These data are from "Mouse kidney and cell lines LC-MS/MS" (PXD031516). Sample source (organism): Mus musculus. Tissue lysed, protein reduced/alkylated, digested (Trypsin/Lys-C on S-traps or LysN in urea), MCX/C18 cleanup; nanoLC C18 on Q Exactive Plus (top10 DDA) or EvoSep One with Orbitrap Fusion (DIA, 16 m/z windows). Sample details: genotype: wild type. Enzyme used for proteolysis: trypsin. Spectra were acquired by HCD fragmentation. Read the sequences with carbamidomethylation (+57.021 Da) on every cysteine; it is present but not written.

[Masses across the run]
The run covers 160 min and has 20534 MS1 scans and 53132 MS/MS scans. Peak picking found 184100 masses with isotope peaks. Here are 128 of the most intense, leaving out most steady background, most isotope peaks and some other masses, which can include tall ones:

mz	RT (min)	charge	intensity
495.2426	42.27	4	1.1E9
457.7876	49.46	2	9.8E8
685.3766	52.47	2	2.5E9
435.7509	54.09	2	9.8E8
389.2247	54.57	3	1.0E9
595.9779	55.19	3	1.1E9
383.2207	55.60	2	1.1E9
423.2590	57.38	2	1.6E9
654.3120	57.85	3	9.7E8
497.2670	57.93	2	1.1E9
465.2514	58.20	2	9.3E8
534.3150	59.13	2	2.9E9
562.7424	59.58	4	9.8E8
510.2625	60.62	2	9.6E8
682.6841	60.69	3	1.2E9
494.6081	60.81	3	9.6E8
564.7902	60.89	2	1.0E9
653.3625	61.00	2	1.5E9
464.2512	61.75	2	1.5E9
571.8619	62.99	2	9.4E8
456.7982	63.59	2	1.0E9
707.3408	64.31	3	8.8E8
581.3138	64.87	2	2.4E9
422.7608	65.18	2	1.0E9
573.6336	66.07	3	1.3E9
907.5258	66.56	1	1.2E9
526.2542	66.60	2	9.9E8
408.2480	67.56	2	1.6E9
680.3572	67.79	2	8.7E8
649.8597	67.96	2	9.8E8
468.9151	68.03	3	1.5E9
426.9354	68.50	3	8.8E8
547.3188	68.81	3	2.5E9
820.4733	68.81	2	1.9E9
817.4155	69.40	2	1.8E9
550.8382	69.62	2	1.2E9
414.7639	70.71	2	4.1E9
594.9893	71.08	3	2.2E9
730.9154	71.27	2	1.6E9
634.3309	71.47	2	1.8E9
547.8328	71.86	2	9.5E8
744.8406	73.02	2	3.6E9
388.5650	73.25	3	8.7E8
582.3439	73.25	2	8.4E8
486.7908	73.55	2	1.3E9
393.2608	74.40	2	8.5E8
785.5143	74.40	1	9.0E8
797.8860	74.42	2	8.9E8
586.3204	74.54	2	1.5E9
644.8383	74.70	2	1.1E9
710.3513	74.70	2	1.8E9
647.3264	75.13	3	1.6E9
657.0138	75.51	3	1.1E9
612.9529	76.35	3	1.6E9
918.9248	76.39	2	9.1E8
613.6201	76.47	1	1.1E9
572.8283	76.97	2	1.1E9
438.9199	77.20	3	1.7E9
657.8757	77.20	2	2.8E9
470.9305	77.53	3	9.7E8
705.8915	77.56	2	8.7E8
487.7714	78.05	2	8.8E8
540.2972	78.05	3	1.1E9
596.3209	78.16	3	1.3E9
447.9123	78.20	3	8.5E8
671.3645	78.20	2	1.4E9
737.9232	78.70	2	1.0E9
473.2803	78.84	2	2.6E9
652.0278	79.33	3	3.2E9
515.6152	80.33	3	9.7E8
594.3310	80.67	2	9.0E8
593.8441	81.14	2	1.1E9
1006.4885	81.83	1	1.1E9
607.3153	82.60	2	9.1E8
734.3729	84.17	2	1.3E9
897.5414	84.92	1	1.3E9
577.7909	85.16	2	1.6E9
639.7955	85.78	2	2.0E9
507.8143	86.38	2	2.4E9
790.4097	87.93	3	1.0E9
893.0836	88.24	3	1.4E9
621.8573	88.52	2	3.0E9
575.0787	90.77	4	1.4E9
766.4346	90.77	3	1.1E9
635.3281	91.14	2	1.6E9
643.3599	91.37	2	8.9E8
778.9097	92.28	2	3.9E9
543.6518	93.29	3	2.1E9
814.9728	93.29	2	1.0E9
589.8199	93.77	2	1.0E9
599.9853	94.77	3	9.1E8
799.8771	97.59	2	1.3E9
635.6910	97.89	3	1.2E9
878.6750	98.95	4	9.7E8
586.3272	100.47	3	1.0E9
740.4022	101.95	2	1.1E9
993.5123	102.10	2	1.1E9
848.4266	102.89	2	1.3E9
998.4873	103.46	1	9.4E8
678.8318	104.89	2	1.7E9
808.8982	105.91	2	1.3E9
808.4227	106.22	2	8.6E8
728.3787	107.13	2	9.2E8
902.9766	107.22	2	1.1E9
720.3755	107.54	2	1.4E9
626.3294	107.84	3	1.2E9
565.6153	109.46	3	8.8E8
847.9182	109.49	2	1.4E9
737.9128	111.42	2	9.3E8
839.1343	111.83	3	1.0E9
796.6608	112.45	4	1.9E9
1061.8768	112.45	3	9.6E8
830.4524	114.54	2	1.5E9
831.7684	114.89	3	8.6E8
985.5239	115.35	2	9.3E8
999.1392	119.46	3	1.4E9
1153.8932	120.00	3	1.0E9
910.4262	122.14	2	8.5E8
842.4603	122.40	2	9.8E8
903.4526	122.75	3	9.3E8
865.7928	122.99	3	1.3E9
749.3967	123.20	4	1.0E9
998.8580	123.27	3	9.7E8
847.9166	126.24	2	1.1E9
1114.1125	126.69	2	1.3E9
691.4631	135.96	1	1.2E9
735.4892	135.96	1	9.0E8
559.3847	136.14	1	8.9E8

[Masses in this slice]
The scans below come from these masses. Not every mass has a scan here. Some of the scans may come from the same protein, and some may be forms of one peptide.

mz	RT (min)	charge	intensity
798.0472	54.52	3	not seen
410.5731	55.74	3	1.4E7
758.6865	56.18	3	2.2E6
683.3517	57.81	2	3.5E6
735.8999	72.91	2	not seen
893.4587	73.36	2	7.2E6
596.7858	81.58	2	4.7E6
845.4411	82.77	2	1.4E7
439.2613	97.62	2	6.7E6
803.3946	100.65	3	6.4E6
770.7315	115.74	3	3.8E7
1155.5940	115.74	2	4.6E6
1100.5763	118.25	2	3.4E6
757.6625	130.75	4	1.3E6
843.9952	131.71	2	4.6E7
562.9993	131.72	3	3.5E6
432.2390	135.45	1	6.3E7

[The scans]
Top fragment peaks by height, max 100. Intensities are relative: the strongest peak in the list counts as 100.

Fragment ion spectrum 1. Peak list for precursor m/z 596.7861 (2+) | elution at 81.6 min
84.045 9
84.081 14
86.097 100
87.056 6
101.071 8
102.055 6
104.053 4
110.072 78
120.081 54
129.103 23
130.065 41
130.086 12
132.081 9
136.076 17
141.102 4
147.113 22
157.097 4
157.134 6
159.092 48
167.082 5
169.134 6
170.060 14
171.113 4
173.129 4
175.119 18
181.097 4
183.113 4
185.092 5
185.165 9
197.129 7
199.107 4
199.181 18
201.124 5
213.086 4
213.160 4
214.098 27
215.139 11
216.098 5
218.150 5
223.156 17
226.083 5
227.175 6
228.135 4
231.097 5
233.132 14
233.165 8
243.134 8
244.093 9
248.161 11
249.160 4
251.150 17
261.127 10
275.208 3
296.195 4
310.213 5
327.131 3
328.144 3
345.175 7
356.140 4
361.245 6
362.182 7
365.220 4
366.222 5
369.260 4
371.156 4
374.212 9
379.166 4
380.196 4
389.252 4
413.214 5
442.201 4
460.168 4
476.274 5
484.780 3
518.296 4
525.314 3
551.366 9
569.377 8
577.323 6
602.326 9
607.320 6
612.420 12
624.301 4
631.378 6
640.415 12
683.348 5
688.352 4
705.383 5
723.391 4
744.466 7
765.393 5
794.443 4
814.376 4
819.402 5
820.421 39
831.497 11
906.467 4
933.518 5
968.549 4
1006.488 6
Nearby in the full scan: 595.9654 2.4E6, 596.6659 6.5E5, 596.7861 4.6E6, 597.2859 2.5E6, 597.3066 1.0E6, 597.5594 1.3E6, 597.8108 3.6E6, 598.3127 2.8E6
Top candidate: WWDQTDLTK, 99%
From: Leucine-rich repeat-containing protein 40 (Lrrc40, Q9CRC8)
Identified fragments:
| m/z | ion |
|---|---|
| 147.113 | y1 |
| 248.161 | y2 |
| 361.245 | y3 |
| 476.274 | y4 |
| 577.323 | y5 |
| 705.383 | y6 |
| 820.421 | y7 |
| 1006.488 | y8 |
| 129.103 | y1-18 |
| 130.086 | y1-17 |
| 688.352 | y6-17 |
| 345.175 | a2 |
| 460.168 | int DQTD |
| 84.045 | imm(Q-17) |
| 84.081 | imm(K-17) |
| 86.097 | imm(L/I) |
| 101.071 | imm(Q) |
| 159.092 | imm(W) |

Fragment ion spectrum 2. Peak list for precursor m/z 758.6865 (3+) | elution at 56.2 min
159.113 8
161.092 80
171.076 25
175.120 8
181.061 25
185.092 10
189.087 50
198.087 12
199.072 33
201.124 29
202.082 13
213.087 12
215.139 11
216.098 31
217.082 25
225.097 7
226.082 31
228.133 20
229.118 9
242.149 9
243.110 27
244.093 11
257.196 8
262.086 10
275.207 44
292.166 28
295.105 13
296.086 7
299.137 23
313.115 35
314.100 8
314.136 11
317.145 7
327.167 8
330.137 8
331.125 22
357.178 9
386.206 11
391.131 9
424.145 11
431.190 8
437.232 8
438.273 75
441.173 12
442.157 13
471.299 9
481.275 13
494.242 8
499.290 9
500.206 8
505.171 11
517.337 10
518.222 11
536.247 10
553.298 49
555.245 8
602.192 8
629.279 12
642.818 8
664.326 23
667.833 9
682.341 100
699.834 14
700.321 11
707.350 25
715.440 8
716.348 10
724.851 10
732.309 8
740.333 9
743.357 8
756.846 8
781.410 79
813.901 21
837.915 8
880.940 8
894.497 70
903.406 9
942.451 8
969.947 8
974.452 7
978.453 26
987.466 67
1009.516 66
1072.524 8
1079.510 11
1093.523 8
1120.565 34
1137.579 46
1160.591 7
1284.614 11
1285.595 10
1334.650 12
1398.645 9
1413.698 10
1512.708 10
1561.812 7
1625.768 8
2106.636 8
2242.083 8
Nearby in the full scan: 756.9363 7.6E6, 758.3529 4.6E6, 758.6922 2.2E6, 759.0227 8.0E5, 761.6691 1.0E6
Top candidate: no confident match

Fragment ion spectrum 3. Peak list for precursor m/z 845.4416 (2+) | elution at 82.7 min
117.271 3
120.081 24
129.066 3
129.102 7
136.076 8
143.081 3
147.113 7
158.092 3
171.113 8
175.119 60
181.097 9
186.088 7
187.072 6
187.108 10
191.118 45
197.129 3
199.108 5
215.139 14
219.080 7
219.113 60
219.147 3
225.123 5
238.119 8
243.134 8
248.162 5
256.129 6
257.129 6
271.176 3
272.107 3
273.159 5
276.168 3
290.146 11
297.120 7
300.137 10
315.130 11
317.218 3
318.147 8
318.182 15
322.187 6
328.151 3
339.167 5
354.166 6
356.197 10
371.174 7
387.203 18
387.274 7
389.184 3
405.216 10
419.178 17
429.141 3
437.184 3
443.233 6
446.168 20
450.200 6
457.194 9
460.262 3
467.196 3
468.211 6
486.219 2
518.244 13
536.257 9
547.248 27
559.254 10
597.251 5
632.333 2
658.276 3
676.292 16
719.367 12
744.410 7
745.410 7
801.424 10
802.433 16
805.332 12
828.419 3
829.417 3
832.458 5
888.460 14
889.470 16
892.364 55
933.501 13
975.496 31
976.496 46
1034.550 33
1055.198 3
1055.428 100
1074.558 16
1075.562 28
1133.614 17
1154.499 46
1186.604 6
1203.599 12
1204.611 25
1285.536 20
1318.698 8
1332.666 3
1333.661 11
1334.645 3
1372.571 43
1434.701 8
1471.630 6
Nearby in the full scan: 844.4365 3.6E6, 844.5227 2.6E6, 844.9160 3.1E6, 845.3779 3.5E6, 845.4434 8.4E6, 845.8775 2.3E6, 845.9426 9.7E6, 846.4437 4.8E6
Top candidate: ELEGQVTTLSQEVTR, 99%
From: Serine/threonine-protein kinase MRCK gamma (Cdc42bpg, Q80UW5)
Identified fragments:
| m/z | ion |
|---|---|
| 175.119 | y1 |
| 276.168 | y2 |
| 632.333 | y5 |
| 719.367 | y6 |
| 832.458 | y7 |
| 933.501 | y8 |
| 1034.550 | y9 |
| 1133.614 | y10 |
| 1318.698 | y12 |
| 243.134 | b2 |
| 1186.604 | b11 |
| 158.092 | y1-17 |
| 225.123 | b2-18 |
| 354.166 | b3-18 |
| 215.139 | a2 |

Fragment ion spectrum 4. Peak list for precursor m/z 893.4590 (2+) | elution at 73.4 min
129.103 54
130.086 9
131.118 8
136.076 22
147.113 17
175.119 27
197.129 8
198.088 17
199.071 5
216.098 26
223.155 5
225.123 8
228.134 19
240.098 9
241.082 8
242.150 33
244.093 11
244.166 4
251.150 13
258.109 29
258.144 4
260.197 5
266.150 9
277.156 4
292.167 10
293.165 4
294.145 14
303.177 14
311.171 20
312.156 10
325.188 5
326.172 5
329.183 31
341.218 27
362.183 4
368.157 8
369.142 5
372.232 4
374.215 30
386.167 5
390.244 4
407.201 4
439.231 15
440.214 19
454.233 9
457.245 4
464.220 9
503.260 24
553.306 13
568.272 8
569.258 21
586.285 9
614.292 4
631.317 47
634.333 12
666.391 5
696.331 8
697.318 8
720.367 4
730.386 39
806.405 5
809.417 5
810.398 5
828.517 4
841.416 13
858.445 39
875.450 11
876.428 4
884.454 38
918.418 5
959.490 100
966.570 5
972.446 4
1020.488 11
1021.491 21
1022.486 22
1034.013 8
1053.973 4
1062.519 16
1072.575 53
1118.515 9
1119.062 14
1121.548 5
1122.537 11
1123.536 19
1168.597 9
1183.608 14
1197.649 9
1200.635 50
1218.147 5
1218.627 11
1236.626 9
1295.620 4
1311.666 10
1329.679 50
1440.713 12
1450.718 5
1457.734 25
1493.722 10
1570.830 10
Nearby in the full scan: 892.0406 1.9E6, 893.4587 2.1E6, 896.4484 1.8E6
Top candidate: QSLQEQLTQVQEAQR, 99%
From: Serine/threonine-protein kinase MRCK gamma (Cdc42bpg, Q80UW5)
Identified fragments:
| m/z | ion |
|---|---|
| 175.119 | y1 |
| 303.177 | y2 |
| 374.215 | y3 |
| 503.260 | y4 |
| 631.317 | y5 |
| 730.386 | y6 |
| 858.445 | y7 |
| 959.490 | y8 |
| 1072.575 | y9 |
| 1200.635 | y10 |
| 1329.679 | y11 |
| 1457.734 | y12 |
| 1570.830 | y13 |
| 216.098 | b2 |
| 329.183 | b3 |
| 457.245 | b4 |
| 586.285 | b5 |
| 614.292 | y5-17 |
| 841.416 | y7-17 |
| 1183.608 | y10-17 |
| 1311.666 | y11-18 |
| 1440.713 | y12-17 |
| 720.367 | y12-18^2+ |
| 198.088 | b2-18 |
| 199.071 | b2-17 |
| 311.171 | b3-18 |
| 312.156 | b3-17 |
| 439.231 | b4-18 |
| 440.214 | b4-17 |
| 568.272 | b5-18 |
| 569.258 | b5-17 |
| 696.331 | b6-18 |
| 697.318 | b6-17 |
| 809.417 | b7-18 |
| 810.398 | b7-17 |
| 884.454 | prec-18^2+ |
| 228.134 | int QV |
| 240.098 | int QE-18 |
| 242.150 | int LQ |
| 258.109 | int QE |
| 368.157 | int QEQ-18 |
| 386.167 | int QEQ |

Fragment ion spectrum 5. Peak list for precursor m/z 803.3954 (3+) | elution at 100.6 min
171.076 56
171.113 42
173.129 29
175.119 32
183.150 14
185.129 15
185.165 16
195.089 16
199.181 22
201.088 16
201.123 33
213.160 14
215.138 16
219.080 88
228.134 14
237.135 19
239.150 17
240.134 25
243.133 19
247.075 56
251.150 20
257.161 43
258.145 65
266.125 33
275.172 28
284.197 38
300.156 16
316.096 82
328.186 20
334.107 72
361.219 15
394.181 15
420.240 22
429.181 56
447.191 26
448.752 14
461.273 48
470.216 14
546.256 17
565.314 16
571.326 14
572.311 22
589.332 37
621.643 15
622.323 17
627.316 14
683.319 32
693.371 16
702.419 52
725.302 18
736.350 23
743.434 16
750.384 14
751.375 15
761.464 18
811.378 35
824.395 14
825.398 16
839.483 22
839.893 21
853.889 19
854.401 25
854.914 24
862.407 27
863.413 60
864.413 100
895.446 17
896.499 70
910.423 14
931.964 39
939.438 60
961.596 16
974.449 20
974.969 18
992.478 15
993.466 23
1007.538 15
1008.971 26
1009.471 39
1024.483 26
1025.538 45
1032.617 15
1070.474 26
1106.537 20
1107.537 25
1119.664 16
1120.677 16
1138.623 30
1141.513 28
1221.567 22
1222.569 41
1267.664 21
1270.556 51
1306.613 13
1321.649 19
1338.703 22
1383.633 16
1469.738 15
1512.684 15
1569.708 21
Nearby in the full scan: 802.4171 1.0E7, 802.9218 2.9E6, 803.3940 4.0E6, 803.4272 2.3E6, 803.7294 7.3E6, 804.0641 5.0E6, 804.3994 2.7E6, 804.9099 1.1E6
Top candidate: DMSLVHQQMAELEGHLQSVQK, 99%
From: Golgin subfamily A member 3 (Golga3, P55937)
Identified fragments:
| m/z | ion |
|---|---|
| 275.172 | y2 |
| 461.273 | y4 |
| 589.332 | y5 |
| 702.419 | y6 |
| 420.240 | y7^2+ |
| 896.499 | y8 |
| 448.752 | y8^2+ |
| 1025.538 | y9 |
| 1138.623 | y10 |
| 1267.664 | y11 |
| 1338.703 | y12 |
| 1469.738 | y13 |
| 931.964 | y16^2+ |
| 247.075 | b2 |
| 334.107 | b3 |
| 447.191 | b4 |
| 546.256 | b5 |
| 683.319 | b6 |
| 811.378 | b7 |
| 939.438 | b8 |
| 1070.474 | b9 |
| 1141.513 | b10 |
| 1270.556 | b11 |
| 1383.633 | b12 |
| 1512.684 | b13 |
| 1569.708 | b14 |
| 853.889 | b15^2+ |
| 910.423 | b16^2+ |
| 974.449 | b17^2+ |
| 257.161 | y2-18 |
| 258.145 | y2-17 |
| 571.326 | y5-18 |
| 854.914 | y15-17^2+ |
| 316.096 | b3-18 |
| 429.181 | b4-18 |
| 1008.971 | b18-18^2+ |
| 219.080 | a2 |
| 173.129 | int SL-28 |
| 185.165 | int LV-28 |
| 195.089 | int GH |
| 201.088 | int AE |
| 201.123 | int SL |
| 213.160 | int LV |
| 215.138 | int EL-28 |
| 228.134 | int VQ |
| 237.135 | int VH |
| 243.133 | int EL |
| 251.150 | int HL |
| 266.125 | int HQ |
| 300.156 | int LEG |
| 394.181 | int HQQ |
| 1009.471 | b18-18^2+ isotope |

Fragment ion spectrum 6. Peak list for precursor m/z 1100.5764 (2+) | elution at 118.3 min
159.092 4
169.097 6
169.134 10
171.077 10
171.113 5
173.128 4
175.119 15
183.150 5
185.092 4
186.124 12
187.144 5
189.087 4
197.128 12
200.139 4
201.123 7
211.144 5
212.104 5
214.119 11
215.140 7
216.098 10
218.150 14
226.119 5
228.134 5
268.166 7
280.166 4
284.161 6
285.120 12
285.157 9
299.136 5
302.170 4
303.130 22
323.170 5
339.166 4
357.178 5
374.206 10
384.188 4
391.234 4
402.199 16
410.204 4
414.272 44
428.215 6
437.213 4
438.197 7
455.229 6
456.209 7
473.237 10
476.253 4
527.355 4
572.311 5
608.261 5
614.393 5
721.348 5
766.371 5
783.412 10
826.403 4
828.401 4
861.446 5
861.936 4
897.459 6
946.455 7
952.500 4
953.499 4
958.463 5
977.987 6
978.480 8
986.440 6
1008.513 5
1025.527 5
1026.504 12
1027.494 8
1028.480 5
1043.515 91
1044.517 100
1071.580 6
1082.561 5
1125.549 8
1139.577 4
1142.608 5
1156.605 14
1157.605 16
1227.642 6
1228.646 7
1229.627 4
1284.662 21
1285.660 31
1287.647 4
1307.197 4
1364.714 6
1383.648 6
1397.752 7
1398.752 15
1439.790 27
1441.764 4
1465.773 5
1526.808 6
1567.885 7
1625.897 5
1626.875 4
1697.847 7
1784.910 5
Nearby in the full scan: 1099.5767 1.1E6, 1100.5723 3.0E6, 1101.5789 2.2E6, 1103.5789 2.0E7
Top candidate: TLSLSGN(+0.98)QLGALPPQLCCLR selected as M+1, 45%; or TLSLSGNQ(+0.98)LGALPPQLCCLR selected as M+1, 25%; or TLSLSGNQLGALPPQLCCLR selected as M+2, 15%
Deamidation and a 13C precursor both add about 1 Da.
From: Leucine-rich repeat-containing protein 57 (Lrrc57, Q9D1G5)
Identified fragments (best match):
| m/z | ion |
|---|---|
| 175.119 | y1 |
| 608.261 | y4 |
| 721.348 | y5 |
| 946.455 | y7 |
| 1043.515 | y8 |
| 1227.642 | y10 |
| 1284.662 | y11 |
| 1397.752 | y12 |
| 1697.847 | y15 |
| 1784.910 | y16 |
| 215.140 | b2 |
| 302.170 | b3 |
| 1156.605 | b12 |
| 197.128 | b2-18 |
| 284.161 | b3-18 |
| 897.459 | b9-18 |
| 1025.527 | b11-18 |
| 1026.504 | b11-17 |
| 1139.577 | b12-17 |
| 187.144 | a2 |
| 323.170 | int PPQ |
| 357.178 | int N(+0.98)QL |
| 1044.517 | y8 isotope |
| 1157.605 | b12 isotope |
| 1228.646 | y10 isotope |
| 1285.660 | y11 isotope |
| 1398.752 | y12 isotope |

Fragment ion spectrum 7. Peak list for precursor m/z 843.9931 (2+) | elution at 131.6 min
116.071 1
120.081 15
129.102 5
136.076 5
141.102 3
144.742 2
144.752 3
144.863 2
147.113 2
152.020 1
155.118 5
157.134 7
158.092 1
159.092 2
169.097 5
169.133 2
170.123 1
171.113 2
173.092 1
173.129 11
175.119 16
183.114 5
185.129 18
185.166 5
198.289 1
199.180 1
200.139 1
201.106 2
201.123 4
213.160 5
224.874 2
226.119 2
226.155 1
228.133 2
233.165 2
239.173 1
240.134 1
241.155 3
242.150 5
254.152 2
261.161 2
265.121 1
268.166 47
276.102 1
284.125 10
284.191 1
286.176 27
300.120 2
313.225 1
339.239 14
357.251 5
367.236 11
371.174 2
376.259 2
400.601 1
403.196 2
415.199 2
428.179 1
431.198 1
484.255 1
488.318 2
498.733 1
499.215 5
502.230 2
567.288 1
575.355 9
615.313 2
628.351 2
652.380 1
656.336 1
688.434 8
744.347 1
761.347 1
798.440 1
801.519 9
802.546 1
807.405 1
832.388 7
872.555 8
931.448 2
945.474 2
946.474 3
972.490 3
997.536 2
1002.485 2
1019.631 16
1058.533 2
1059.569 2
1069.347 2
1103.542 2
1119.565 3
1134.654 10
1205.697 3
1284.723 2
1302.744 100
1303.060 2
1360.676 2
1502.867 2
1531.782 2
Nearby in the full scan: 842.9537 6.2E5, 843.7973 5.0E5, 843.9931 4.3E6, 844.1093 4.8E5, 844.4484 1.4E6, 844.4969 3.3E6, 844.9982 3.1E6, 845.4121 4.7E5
Top candidate: LATVPADFALLSSLLR, 99%
From: Leucine-rich repeat-containing protein 40 (Lrrc40, Q9CRC8)
Identified fragments:
| m/z | ion |
|---|---|
| 175.119 | y1 |
| 488.318 | y4 |
| 575.355 | y5 |
| 688.434 | y6 |
| 801.519 | y7 |
| 872.555 | y8 |
| 1019.631 | y9 |
| 1134.654 | y10 |
| 1205.697 | y11 |
| 1302.744 | y12 |
| 1502.867 | y14 |
| 185.129 | b2 |
| 286.176 | b3 |
| 158.092 | y1-17 |
| 1284.723 | y12-18 |
| 268.166 | b3-18 |
| 367.236 | b4-18 |
| 157.134 | a2 |
| 141.102 | int PA-28 |
| 169.097 | int PA |
| 173.092 | int AT |
| 173.129 | int TV-28 |
| 183.114 | int TV-18 |
| 201.123 | int TV |
| 284.125 | int PAD |
| 502.230 | int PADFA |
| 615.313 | int PADFAL |
| 120.081 | imm(F) |

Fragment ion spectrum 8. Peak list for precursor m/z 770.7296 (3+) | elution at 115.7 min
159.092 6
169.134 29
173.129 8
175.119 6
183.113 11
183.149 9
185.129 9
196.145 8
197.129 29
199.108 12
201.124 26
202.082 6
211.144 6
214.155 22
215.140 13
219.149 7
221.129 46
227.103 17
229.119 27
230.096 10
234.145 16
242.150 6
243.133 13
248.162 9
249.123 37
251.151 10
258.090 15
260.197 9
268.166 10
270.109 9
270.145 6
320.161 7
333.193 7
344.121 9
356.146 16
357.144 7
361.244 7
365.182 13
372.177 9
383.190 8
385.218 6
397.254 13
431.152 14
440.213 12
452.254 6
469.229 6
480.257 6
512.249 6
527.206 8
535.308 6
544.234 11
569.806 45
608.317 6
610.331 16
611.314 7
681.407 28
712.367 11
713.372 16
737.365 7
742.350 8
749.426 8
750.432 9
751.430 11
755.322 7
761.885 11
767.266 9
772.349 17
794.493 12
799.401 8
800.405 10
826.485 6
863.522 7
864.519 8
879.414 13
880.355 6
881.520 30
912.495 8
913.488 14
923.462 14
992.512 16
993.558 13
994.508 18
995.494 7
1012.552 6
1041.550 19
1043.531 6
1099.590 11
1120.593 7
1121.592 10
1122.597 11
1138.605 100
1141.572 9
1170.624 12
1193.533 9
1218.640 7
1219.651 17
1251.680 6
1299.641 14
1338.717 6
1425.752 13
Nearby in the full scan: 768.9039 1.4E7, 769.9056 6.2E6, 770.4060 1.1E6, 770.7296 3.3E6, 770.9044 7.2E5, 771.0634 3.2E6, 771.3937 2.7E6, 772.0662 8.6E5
Top candidate: LDLSNNDISSLPCSLGNLHLK, 99%
From: Leucine-rich repeat-containing protein 40 (Lrrc40, Q9CRC8)
Identified fragments:
| m/z | ion |
|---|---|
| 260.197 | y2 |
| 397.254 | y3 |
| 681.407 | y6 |
| 794.493 | y7 |
| 881.520 | y8 |
| 1041.550 | y9 |
| 1138.605 | y10 |
| 569.806 | y10^2+ |
| 1251.680 | y11 |
| 1338.717 | y12 |
| 1425.752 | y13 |
| 713.372 | y13^2+ |
| 229.119 | b2 |
| 772.349 | b7 |
| 1120.593 | y10-18 |
| 755.322 | b7-17 |
| 201.124 | a2 |
| 344.121 | int NND |
| 431.152 | int SNND |

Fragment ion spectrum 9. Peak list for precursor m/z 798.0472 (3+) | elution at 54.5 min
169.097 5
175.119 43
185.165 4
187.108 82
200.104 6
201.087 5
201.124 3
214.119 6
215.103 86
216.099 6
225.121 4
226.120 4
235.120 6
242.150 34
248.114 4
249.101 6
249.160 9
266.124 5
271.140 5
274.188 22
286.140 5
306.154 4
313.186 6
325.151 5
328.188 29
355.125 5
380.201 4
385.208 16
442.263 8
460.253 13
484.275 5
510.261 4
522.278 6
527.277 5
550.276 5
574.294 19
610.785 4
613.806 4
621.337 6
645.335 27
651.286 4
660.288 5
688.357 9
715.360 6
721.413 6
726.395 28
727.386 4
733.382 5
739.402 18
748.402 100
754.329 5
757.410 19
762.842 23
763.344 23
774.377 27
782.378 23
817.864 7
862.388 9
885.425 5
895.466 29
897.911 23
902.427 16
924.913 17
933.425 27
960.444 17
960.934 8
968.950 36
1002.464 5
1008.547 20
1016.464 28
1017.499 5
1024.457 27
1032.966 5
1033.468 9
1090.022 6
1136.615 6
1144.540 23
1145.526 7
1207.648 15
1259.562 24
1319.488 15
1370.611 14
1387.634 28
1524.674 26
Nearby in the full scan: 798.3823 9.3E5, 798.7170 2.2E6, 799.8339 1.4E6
Top candidate: DVLQAAAAQHQDQNQEANGEVR, 99%
From: Golgin subfamily A member 3 (Golga3, P55937)
Identified fragments:
| m/z | ion |
|---|---|
| 175.119 | y1 |
| 274.188 | y2 |
| 460.253 | y4 |
| 574.294 | y5 |
| 645.335 | y6 |
| 774.377 | y7 |
| 902.427 | y8 |
| 1016.464 | y9 |
| 1144.540 | y10 |
| 1259.562 | y11 |
| 1387.634 | y12 |
| 1524.674 | y13 |
| 762.842 | y13^2+ |
| 862.388 | y15^2+ |
| 897.911 | y16^2+ |
| 933.425 | y17^2+ |
| 968.950 | y18^2+ |
| 1032.966 | y19^2+ |
| 215.103 | b2 |
| 328.188 | b3 |
| 527.277 | b5 |
| 1370.611 | y12-17 |
| 754.329 | y13-17^2+ |
| 817.864 | y14-18^2+ |
| 924.913 | y17-17^2+ |
| 960.444 | y18-17^2+ |
| 1024.457 | y19-17^2+ |
| 510.261 | b5-17 |
| 187.108 | a2 |
| 200.104 | int QA |
| 201.087 | int EA |
| 214.119 | int AAA |
| 242.150 | int LQ |
| 266.124 | int QH |
| 271.140 | int QAA |
| 286.140 | int GEV |
| 313.186 | int LQA |
| 763.344 | y13^2+ isotope |
| 1033.468 | y19^2+ isotope |
Another precursor seems to contribute: SSSQAQILSTQYQR, 2+, precursor 798.90. Ions: y6 782.378, y7 895.466, y8 1008.547, y9 1136.615, y10 1207.648

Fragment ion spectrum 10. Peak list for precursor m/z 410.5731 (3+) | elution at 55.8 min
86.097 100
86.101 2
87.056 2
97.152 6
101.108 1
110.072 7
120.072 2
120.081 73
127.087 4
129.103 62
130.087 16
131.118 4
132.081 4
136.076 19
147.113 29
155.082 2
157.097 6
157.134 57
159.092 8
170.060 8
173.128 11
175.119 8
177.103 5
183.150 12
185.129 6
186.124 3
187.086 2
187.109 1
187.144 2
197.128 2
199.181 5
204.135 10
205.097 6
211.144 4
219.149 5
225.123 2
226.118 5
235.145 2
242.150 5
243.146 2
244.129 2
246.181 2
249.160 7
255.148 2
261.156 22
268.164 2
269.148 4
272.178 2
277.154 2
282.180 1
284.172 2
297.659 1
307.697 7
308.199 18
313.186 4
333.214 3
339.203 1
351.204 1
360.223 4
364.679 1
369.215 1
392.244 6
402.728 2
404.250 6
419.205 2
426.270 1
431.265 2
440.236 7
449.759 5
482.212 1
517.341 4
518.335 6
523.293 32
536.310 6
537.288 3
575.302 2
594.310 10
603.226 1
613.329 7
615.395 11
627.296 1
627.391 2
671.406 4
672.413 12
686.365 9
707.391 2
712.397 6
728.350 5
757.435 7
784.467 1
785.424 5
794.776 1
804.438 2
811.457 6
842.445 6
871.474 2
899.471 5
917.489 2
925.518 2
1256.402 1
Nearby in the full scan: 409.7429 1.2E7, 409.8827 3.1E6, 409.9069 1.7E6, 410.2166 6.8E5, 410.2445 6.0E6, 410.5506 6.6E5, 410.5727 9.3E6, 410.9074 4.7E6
Top candidate: LQALPIGPGAHR, 90%
From: FYVE, RhoGEF and PH domain-containing protein 3 (Fgd3, O88842)
Identified fragments:
| m/z | ion |
|---|---|
| 175.119 | y1 |
| 440.236 | y4 |
| 537.288 | y5 |
| 269.148 | y5^2+ |
| 594.310 | y6 |
| 297.659 | y6^2+ |
| 707.391 | y7 |
| 402.728 | y8^2+ |
| 242.150 | b2 |
| 313.186 | b3 |
| 426.270 | b4 |
| 225.123 | b2-17 |
| 86.097 | imm(L/I) |
| 110.072 | imm(H) |

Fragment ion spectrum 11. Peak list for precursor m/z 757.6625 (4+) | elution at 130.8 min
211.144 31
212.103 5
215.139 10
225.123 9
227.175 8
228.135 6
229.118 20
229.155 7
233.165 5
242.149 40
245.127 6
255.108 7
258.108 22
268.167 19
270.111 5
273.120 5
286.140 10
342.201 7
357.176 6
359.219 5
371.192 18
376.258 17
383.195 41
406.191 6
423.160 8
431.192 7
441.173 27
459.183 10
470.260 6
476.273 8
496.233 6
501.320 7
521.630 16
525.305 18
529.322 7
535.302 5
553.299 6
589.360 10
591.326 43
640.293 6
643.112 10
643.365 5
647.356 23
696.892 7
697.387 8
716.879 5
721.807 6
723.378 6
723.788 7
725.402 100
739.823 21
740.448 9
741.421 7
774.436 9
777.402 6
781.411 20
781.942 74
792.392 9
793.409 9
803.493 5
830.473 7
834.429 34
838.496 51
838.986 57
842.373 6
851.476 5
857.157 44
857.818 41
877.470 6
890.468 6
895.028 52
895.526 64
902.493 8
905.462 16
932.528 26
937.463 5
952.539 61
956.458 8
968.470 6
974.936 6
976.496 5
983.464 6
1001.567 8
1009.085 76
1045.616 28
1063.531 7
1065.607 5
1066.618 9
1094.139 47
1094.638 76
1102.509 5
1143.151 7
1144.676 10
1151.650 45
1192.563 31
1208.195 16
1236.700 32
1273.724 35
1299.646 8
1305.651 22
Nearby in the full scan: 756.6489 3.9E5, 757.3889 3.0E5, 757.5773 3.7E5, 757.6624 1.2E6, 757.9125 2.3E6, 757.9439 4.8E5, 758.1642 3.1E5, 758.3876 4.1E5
Top candidate: GEAGGSPGLDGLLDLLLGVHQELSSAPLRR, 99%
From: Serine/threonine-protein kinase MRCK gamma (Cdc42bpg, Q80UW5)
Identified fragments:
| m/z | ion |
|---|---|
| 647.356 | y11^2+ |
| 696.892 | y12^2+ |
| 725.402 | y13^2+ |
| 781.942 | y14^2+ |
| 521.630 | y14^3+ |
| 838.496 | y15^2+ |
| 895.028 | y16^2+ |
| 952.539 | y17^2+ |
| 1009.085 | y18^2+ |
| 1094.139 | y20^2+ |
| 1151.650 | y21^2+ |
| 1208.195 | y22^2+ |
| 1236.700 | y23^2+ |
| 857.157 | y24^3+ |
| 258.108 | b3 |
| 459.183 | b6 |
| 716.879 | y13-17^2+ |
| 1143.151 | y21-17^2+ |
| 441.173 | b6-18 |
| 431.192 | a6 |
| 268.167 | int PGL |
| 273.120 | int AGGS |
| 286.140 | int GLD |
| 342.201 | int LLD |
| 371.192 | int QEL |
| 383.195 | int PGLD |
| 553.299 | int PGLDGL |
| 895.526 | y16^2+ isotope |
| 1094.638 | y20^2+ isotope |

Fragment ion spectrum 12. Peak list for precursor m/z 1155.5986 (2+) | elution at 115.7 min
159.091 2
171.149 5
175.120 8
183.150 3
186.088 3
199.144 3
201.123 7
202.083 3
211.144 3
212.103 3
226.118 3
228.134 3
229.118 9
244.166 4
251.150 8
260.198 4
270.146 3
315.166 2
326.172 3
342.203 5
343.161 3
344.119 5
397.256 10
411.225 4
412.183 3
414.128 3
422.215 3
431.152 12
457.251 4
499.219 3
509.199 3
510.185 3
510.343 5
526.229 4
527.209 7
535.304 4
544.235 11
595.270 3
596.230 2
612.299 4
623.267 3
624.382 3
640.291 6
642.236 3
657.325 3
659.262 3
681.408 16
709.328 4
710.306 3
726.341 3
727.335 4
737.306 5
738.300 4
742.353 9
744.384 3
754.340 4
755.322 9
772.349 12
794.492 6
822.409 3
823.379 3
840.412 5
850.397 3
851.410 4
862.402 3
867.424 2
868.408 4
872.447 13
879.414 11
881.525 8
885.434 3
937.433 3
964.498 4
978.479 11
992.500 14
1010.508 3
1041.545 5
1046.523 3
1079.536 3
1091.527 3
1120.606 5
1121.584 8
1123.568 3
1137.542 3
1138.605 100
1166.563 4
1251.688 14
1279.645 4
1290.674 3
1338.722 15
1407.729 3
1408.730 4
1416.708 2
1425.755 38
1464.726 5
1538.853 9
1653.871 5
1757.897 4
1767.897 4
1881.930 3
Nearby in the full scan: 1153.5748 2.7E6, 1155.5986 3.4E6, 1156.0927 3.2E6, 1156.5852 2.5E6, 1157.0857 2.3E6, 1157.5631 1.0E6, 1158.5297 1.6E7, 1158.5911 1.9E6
Same neutral mass as scan 8, at another charge and at about the same time. Recurring here: scan 8's y6, y7, y8, y9, y10, y11, y12 and y13.
Top candidate: LDLSNNDISSLPCSLGNLHLK, 99%
From: Leucine-rich repeat-containing protein 40 (Lrrc40, Q9CRC8)
Identified fragments:
| m/z | ion |
|---|---|
| 260.198 | y2 |
| 397.256 | y3 |
| 510.343 | y4 |
| 624.382 | y5 |
| 681.408 | y6 |
| 794.492 | y7 |
| 881.525 | y8 |
| 1041.545 | y9 |
| 1138.605 | y10 |
| 1251.688 | y11 |
| 1338.722 | y12 |
| 1425.755 | y13 |
| 1538.853 | y14 |
| 1653.871 | y15 |
| 1767.897 | y16 |
| 1881.930 | y17 |
| 229.118 | b2 |
| 342.203 | b3 |
| 657.325 | b6 |
| 772.349 | b7 |
| 885.434 | b8 |
| 1120.606 | y10-18 |
| 1121.584 | y10-17 |
| 1407.729 | y13-18 |
| 1408.730 | y13-17 |
| 411.225 | b4-18 |
| 640.291 | b6-17 |
| 754.340 | b7-18 |
| 755.322 | b7-17 |
| 867.424 | b8-18 |
| 868.408 | b8-17 |
| 201.123 | a2 |
| 183.150 | int LP-28 |
| 202.083 | int SN |
| 211.144 | int LP |
| 228.134 | int NL |
| 251.150 | int LH |
| 315.166 | int LSN |
| 343.161 | int NDI |
| 344.119 | int NND |
| 422.215 | int GNLH |
| 431.152 | int SNND |

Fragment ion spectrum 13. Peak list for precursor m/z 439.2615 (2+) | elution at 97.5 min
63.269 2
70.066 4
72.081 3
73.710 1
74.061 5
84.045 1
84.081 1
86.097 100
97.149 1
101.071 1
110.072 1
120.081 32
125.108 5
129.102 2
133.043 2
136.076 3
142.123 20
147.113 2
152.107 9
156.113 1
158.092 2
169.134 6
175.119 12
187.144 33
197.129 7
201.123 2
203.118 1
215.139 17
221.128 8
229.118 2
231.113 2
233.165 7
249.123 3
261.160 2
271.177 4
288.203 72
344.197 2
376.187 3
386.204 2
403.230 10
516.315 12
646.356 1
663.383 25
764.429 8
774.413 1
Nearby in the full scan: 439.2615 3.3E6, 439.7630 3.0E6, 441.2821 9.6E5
Top candidate: LTFLDLR, 99%
From: Leucine-rich repeat-containing protein 40 (Lrrc40, Q9CRC8)
Identified fragments:
| m/z | ion |
|---|---|
| 175.119 | y1 |
| 288.203 | y2 |
| 403.230 | y3 |
| 516.315 | y4 |
| 663.383 | y5 |
| 764.429 | y6 |
| 215.139 | b2 |
| 158.092 | y1-17 |
| 271.177 | y2-17 |
| 386.204 | y3-17 |
| 646.356 | y5-17 |
| 197.129 | b2-18 |
| 344.197 | b3-18 |
| 187.144 | a2 |
| 201.123 | int LD-28 |
| 221.128 | int TF-28 |
| 229.118 | int LD |
| 231.113 | int TF-18 |
| 233.165 | int FL-28 |
| 249.123 | int TF |
| 261.160 | int FL |
| 376.187 | int FLD |
| 74.061 | imm(T) |
| 86.097 | imm(L/I) |
| 120.081 | imm(F) |

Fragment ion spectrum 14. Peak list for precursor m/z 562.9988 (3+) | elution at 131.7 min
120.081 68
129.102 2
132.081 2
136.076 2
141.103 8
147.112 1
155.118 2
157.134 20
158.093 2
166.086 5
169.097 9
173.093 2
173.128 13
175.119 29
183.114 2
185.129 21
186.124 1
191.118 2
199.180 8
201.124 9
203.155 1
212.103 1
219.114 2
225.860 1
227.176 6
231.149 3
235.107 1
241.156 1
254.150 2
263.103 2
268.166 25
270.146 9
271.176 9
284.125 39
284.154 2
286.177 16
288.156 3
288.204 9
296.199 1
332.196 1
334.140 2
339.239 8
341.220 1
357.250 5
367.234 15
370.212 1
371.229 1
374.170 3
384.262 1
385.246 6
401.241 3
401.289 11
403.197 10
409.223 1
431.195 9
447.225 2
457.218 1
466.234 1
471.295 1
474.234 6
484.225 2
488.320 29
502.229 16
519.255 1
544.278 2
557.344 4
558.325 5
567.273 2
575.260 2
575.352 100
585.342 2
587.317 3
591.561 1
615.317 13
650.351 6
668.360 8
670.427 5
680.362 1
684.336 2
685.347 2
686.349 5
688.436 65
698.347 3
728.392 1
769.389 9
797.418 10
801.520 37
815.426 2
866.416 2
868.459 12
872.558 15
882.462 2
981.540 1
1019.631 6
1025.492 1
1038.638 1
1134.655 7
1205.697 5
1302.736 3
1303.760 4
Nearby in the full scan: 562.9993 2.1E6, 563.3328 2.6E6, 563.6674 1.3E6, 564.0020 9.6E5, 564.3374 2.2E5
Same neutral mass as scan 7, in a different charge state and at about the same time. Recurring here: scan 7's y5, y6, y7, y8, y9, y10, y11 and y12.
Top candidate: LATVPADFALLSSLLR, 99%
From: Leucine-rich repeat-containing protein 40 (Lrrc40, Q9CRC8)
Identified fragments:
| m/z | ion |
|---|---|
| 175.119 | y1 |
| 288.204 | y2 |
| 401.289 | y3 |
| 488.320 | y4 |
| 575.352 | y5 |
| 688.436 | y6 |
| 801.520 | y7 |
| 872.558 | y8 |
| 1019.631 | y9 |
| 1134.655 | y10 |
| 1205.697 | y11 |
| 1302.736 | y12 |
| 185.129 | b2 |
| 286.177 | b3 |
| 385.246 | b4 |
| 668.360 | b7 |
| 815.426 | b8 |
| 158.093 | y1-17 |
| 271.176 | y2-17 |
| 384.262 | y3-17 |
| 471.295 | y4-17 |
| 557.344 | y5-18 |
| 558.325 | y5-17 |
| 670.427 | y6-18 |
| 268.166 | b3-18 |
| 367.234 | b4-18 |
| 650.351 | b7-18 |
| 797.418 | b8-18 |
| 868.459 | b9-18 |
| 981.540 | b10-18 |
| 157.134 | a2 |
| 357.250 | a4 |
| 141.103 | int PA-28 |
| 169.097 | int PA |
| 173.093 | int AT |
| 173.128 | int TV-28 |
| 183.114 | int TV-18 |
| 191.118 | int FA-28 |
| 199.180 | int LL-28 |
| 201.124 | int TV |
| 219.114 | int FA |
| 227.176 | int LL |
| 235.107 | int DF-28 |
| 263.103 | int DF |
| 270.146 | int LSS-18 |
| 284.125 | int PAD |
| 288.156 | int LSS |
| 332.196 | int FAL |
| 334.140 | int ADF |
| 401.241 | int LLSS |
| 431.195 | int PADF |
| 447.225 | int DFAL |
| 502.229 | int PADFA |
| 615.317 | int PADFAL |
| 120.081 | imm(F) |

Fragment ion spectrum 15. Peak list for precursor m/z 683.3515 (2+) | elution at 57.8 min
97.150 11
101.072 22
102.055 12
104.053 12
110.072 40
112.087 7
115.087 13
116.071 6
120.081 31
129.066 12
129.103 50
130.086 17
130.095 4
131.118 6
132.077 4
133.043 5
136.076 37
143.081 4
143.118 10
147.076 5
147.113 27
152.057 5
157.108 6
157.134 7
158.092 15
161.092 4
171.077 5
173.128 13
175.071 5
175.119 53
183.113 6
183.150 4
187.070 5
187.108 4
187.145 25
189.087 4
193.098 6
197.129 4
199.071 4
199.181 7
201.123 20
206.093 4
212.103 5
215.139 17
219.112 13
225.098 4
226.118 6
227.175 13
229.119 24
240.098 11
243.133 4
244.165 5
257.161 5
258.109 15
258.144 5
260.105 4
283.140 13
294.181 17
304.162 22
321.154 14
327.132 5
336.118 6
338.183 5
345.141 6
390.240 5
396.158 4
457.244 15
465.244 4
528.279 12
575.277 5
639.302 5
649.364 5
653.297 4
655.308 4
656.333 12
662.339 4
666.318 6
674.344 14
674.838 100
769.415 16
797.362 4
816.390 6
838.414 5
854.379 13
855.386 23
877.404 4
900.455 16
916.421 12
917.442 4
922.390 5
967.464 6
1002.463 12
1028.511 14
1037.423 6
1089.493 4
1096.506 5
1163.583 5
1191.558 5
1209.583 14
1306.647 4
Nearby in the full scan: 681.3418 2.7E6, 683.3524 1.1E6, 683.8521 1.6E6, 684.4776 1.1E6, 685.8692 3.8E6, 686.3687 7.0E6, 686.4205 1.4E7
Top candidate: RLEEQLMQYR, 99%
From: Golgin subfamily A member 3 (Golga3, P55937)
Identified fragments:
| m/z | ion |
|---|---|
| 175.119 | y1 |
| 338.183 | y2 |
| 838.414 | y6 |
| 967.464 | y7 |
| 1096.506 | y8 |
| 1209.583 | y9 |
| 528.279 | b4 |
| 656.333 | b5 |
| 769.415 | b6 |
| 900.455 | b7 |
| 1028.511 | b8 |
| 1191.558 | b9 |
| 157.108 | y1-18 |
| 158.092 | y1-17 |
| 321.154 | y2-17 |
| 639.302 | b5-17 |
| 1163.583 | a9 |
| 674.344 | prec-18^2+ |
| 674.838 | prec-17^2+ |
| 101.072 | imm(Q) |
| 102.055 | imm(E) |
| 104.053 | imm(M) |
| 112.087 | imm(R-17) |
| 136.076 | imm(Y) |

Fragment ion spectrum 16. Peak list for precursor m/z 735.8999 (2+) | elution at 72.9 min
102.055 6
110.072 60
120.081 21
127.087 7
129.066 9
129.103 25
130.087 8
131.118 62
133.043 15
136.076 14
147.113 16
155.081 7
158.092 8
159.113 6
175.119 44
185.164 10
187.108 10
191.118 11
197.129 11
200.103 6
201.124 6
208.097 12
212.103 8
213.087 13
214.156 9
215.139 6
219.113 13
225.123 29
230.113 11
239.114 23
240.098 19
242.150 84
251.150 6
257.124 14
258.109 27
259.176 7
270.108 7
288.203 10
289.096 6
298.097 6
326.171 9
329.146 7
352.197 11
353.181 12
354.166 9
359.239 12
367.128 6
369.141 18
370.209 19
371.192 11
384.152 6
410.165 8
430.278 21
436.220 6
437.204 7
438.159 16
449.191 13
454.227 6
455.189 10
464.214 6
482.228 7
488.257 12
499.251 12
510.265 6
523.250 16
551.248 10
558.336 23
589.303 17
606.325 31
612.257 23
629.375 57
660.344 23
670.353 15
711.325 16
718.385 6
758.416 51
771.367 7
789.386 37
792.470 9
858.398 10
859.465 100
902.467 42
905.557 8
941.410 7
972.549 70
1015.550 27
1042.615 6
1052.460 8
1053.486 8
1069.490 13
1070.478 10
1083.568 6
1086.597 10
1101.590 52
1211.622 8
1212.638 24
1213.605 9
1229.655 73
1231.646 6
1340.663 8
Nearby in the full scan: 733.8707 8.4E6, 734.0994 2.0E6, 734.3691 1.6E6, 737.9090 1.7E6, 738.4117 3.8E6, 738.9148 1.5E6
Top candidate: LQQELTEAQAALR, 99%
From: Serine/threonine-protein kinase MRCK gamma (Cdc42bpg, Q80UW5)
Identified fragments:
| m/z | ion |
|---|---|
| 175.119 | y1 |
| 288.203 | y2 |
| 359.239 | y3 |
| 430.278 | y4 |
| 558.336 | y5 |
| 629.375 | y6 |
| 758.416 | y7 |
| 859.465 | y8 |
| 972.549 | y9 |
| 1101.590 | y10 |
| 1229.655 | y11 |
| 242.150 | b2 |
| 370.209 | b3 |
| 499.251 | b4 |
| 158.092 | y1-17 |
| 606.325 | y11-18^2+ |
| 670.353 | y12-18^2+ |
| 225.123 | b2-17 |
| 352.197 | b3-18 |
| 353.181 | b3-17 |
| 482.228 | b4-17 |
| 214.156 | a2 |
| 197.129 | int LT-18 |
| 200.103 | int AQ |
| 215.139 | int LT |
| 230.113 | int QE-28 |
| 240.098 | int QE-18 |
| 257.124 | int QQ |
| 258.109 | int QE |
| 329.146 | int EAQ |
| 371.192 | int QEL |
| 102.055 | imm(E) |

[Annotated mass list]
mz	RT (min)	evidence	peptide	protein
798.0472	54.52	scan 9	DVLQAAAAQHQDQNQEANGEVR	Golga3
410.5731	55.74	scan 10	LQALPIGPGAHR	Fgd3
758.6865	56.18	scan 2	unlabelled	-
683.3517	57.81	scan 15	RLEEQLMQYR	Golga3
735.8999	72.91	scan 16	LQQELTEAQAALR	Cdc42bpg
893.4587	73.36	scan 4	QSLQEQLTQVQEAQR	Cdc42bpg
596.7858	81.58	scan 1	WWDQTDLTK	Lrrc40
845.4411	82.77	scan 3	ELEGQVTTLSQEVTR	Cdc42bpg
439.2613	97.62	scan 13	LTFLDLR	Lrrc40
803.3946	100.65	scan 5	DMSLVHQQMAELEGHLQSVQK	Golga3
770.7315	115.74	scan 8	LDLSNNDISSLPCSLGNLHLK	Lrrc40
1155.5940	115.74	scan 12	LDLSNNDISSLPCSLGNLHLK	Lrrc40
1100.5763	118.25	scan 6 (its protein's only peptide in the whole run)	TLSLSGN(+0.98)QLGALPPQLCCLR selected as M+1 (uncertain)	Lrrc57 (rests on one peptide)
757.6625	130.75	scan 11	GEAGGSPGLDGLLDLLLGVHQELSSAPLRR	Cdc42bpg
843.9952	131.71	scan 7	LATVPADFALLSSLLR	Lrrc40
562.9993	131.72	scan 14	LATVPADFALLSSLLR	Lrrc40
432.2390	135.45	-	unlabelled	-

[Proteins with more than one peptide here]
- Scans 1, 7, 8, 12, 13 and 14: 4 peptides of Leucine-rich repeat-containing protein 40 (Lrrc40, Q9CRC8). These scans cover residues 78-86, 186-201, 317-337 and 474-480 of its 602 residues.
- Scans 3, 4, 11 and 16: 4 peptides of Serine/threonine-protein kinase MRCK gamma (Cdc42bpg, Q80UW5). These scans cover residues 14-43, 495-507, 557-571 and 756-770 of its 1551 residues.
- Scans 5, 9 and 15: 3 peptides of Golgin subfamily A member 3 (Golga3, P55937). These scans cover residues 157-166, 359-380 and 903-923 of its 1487 residues.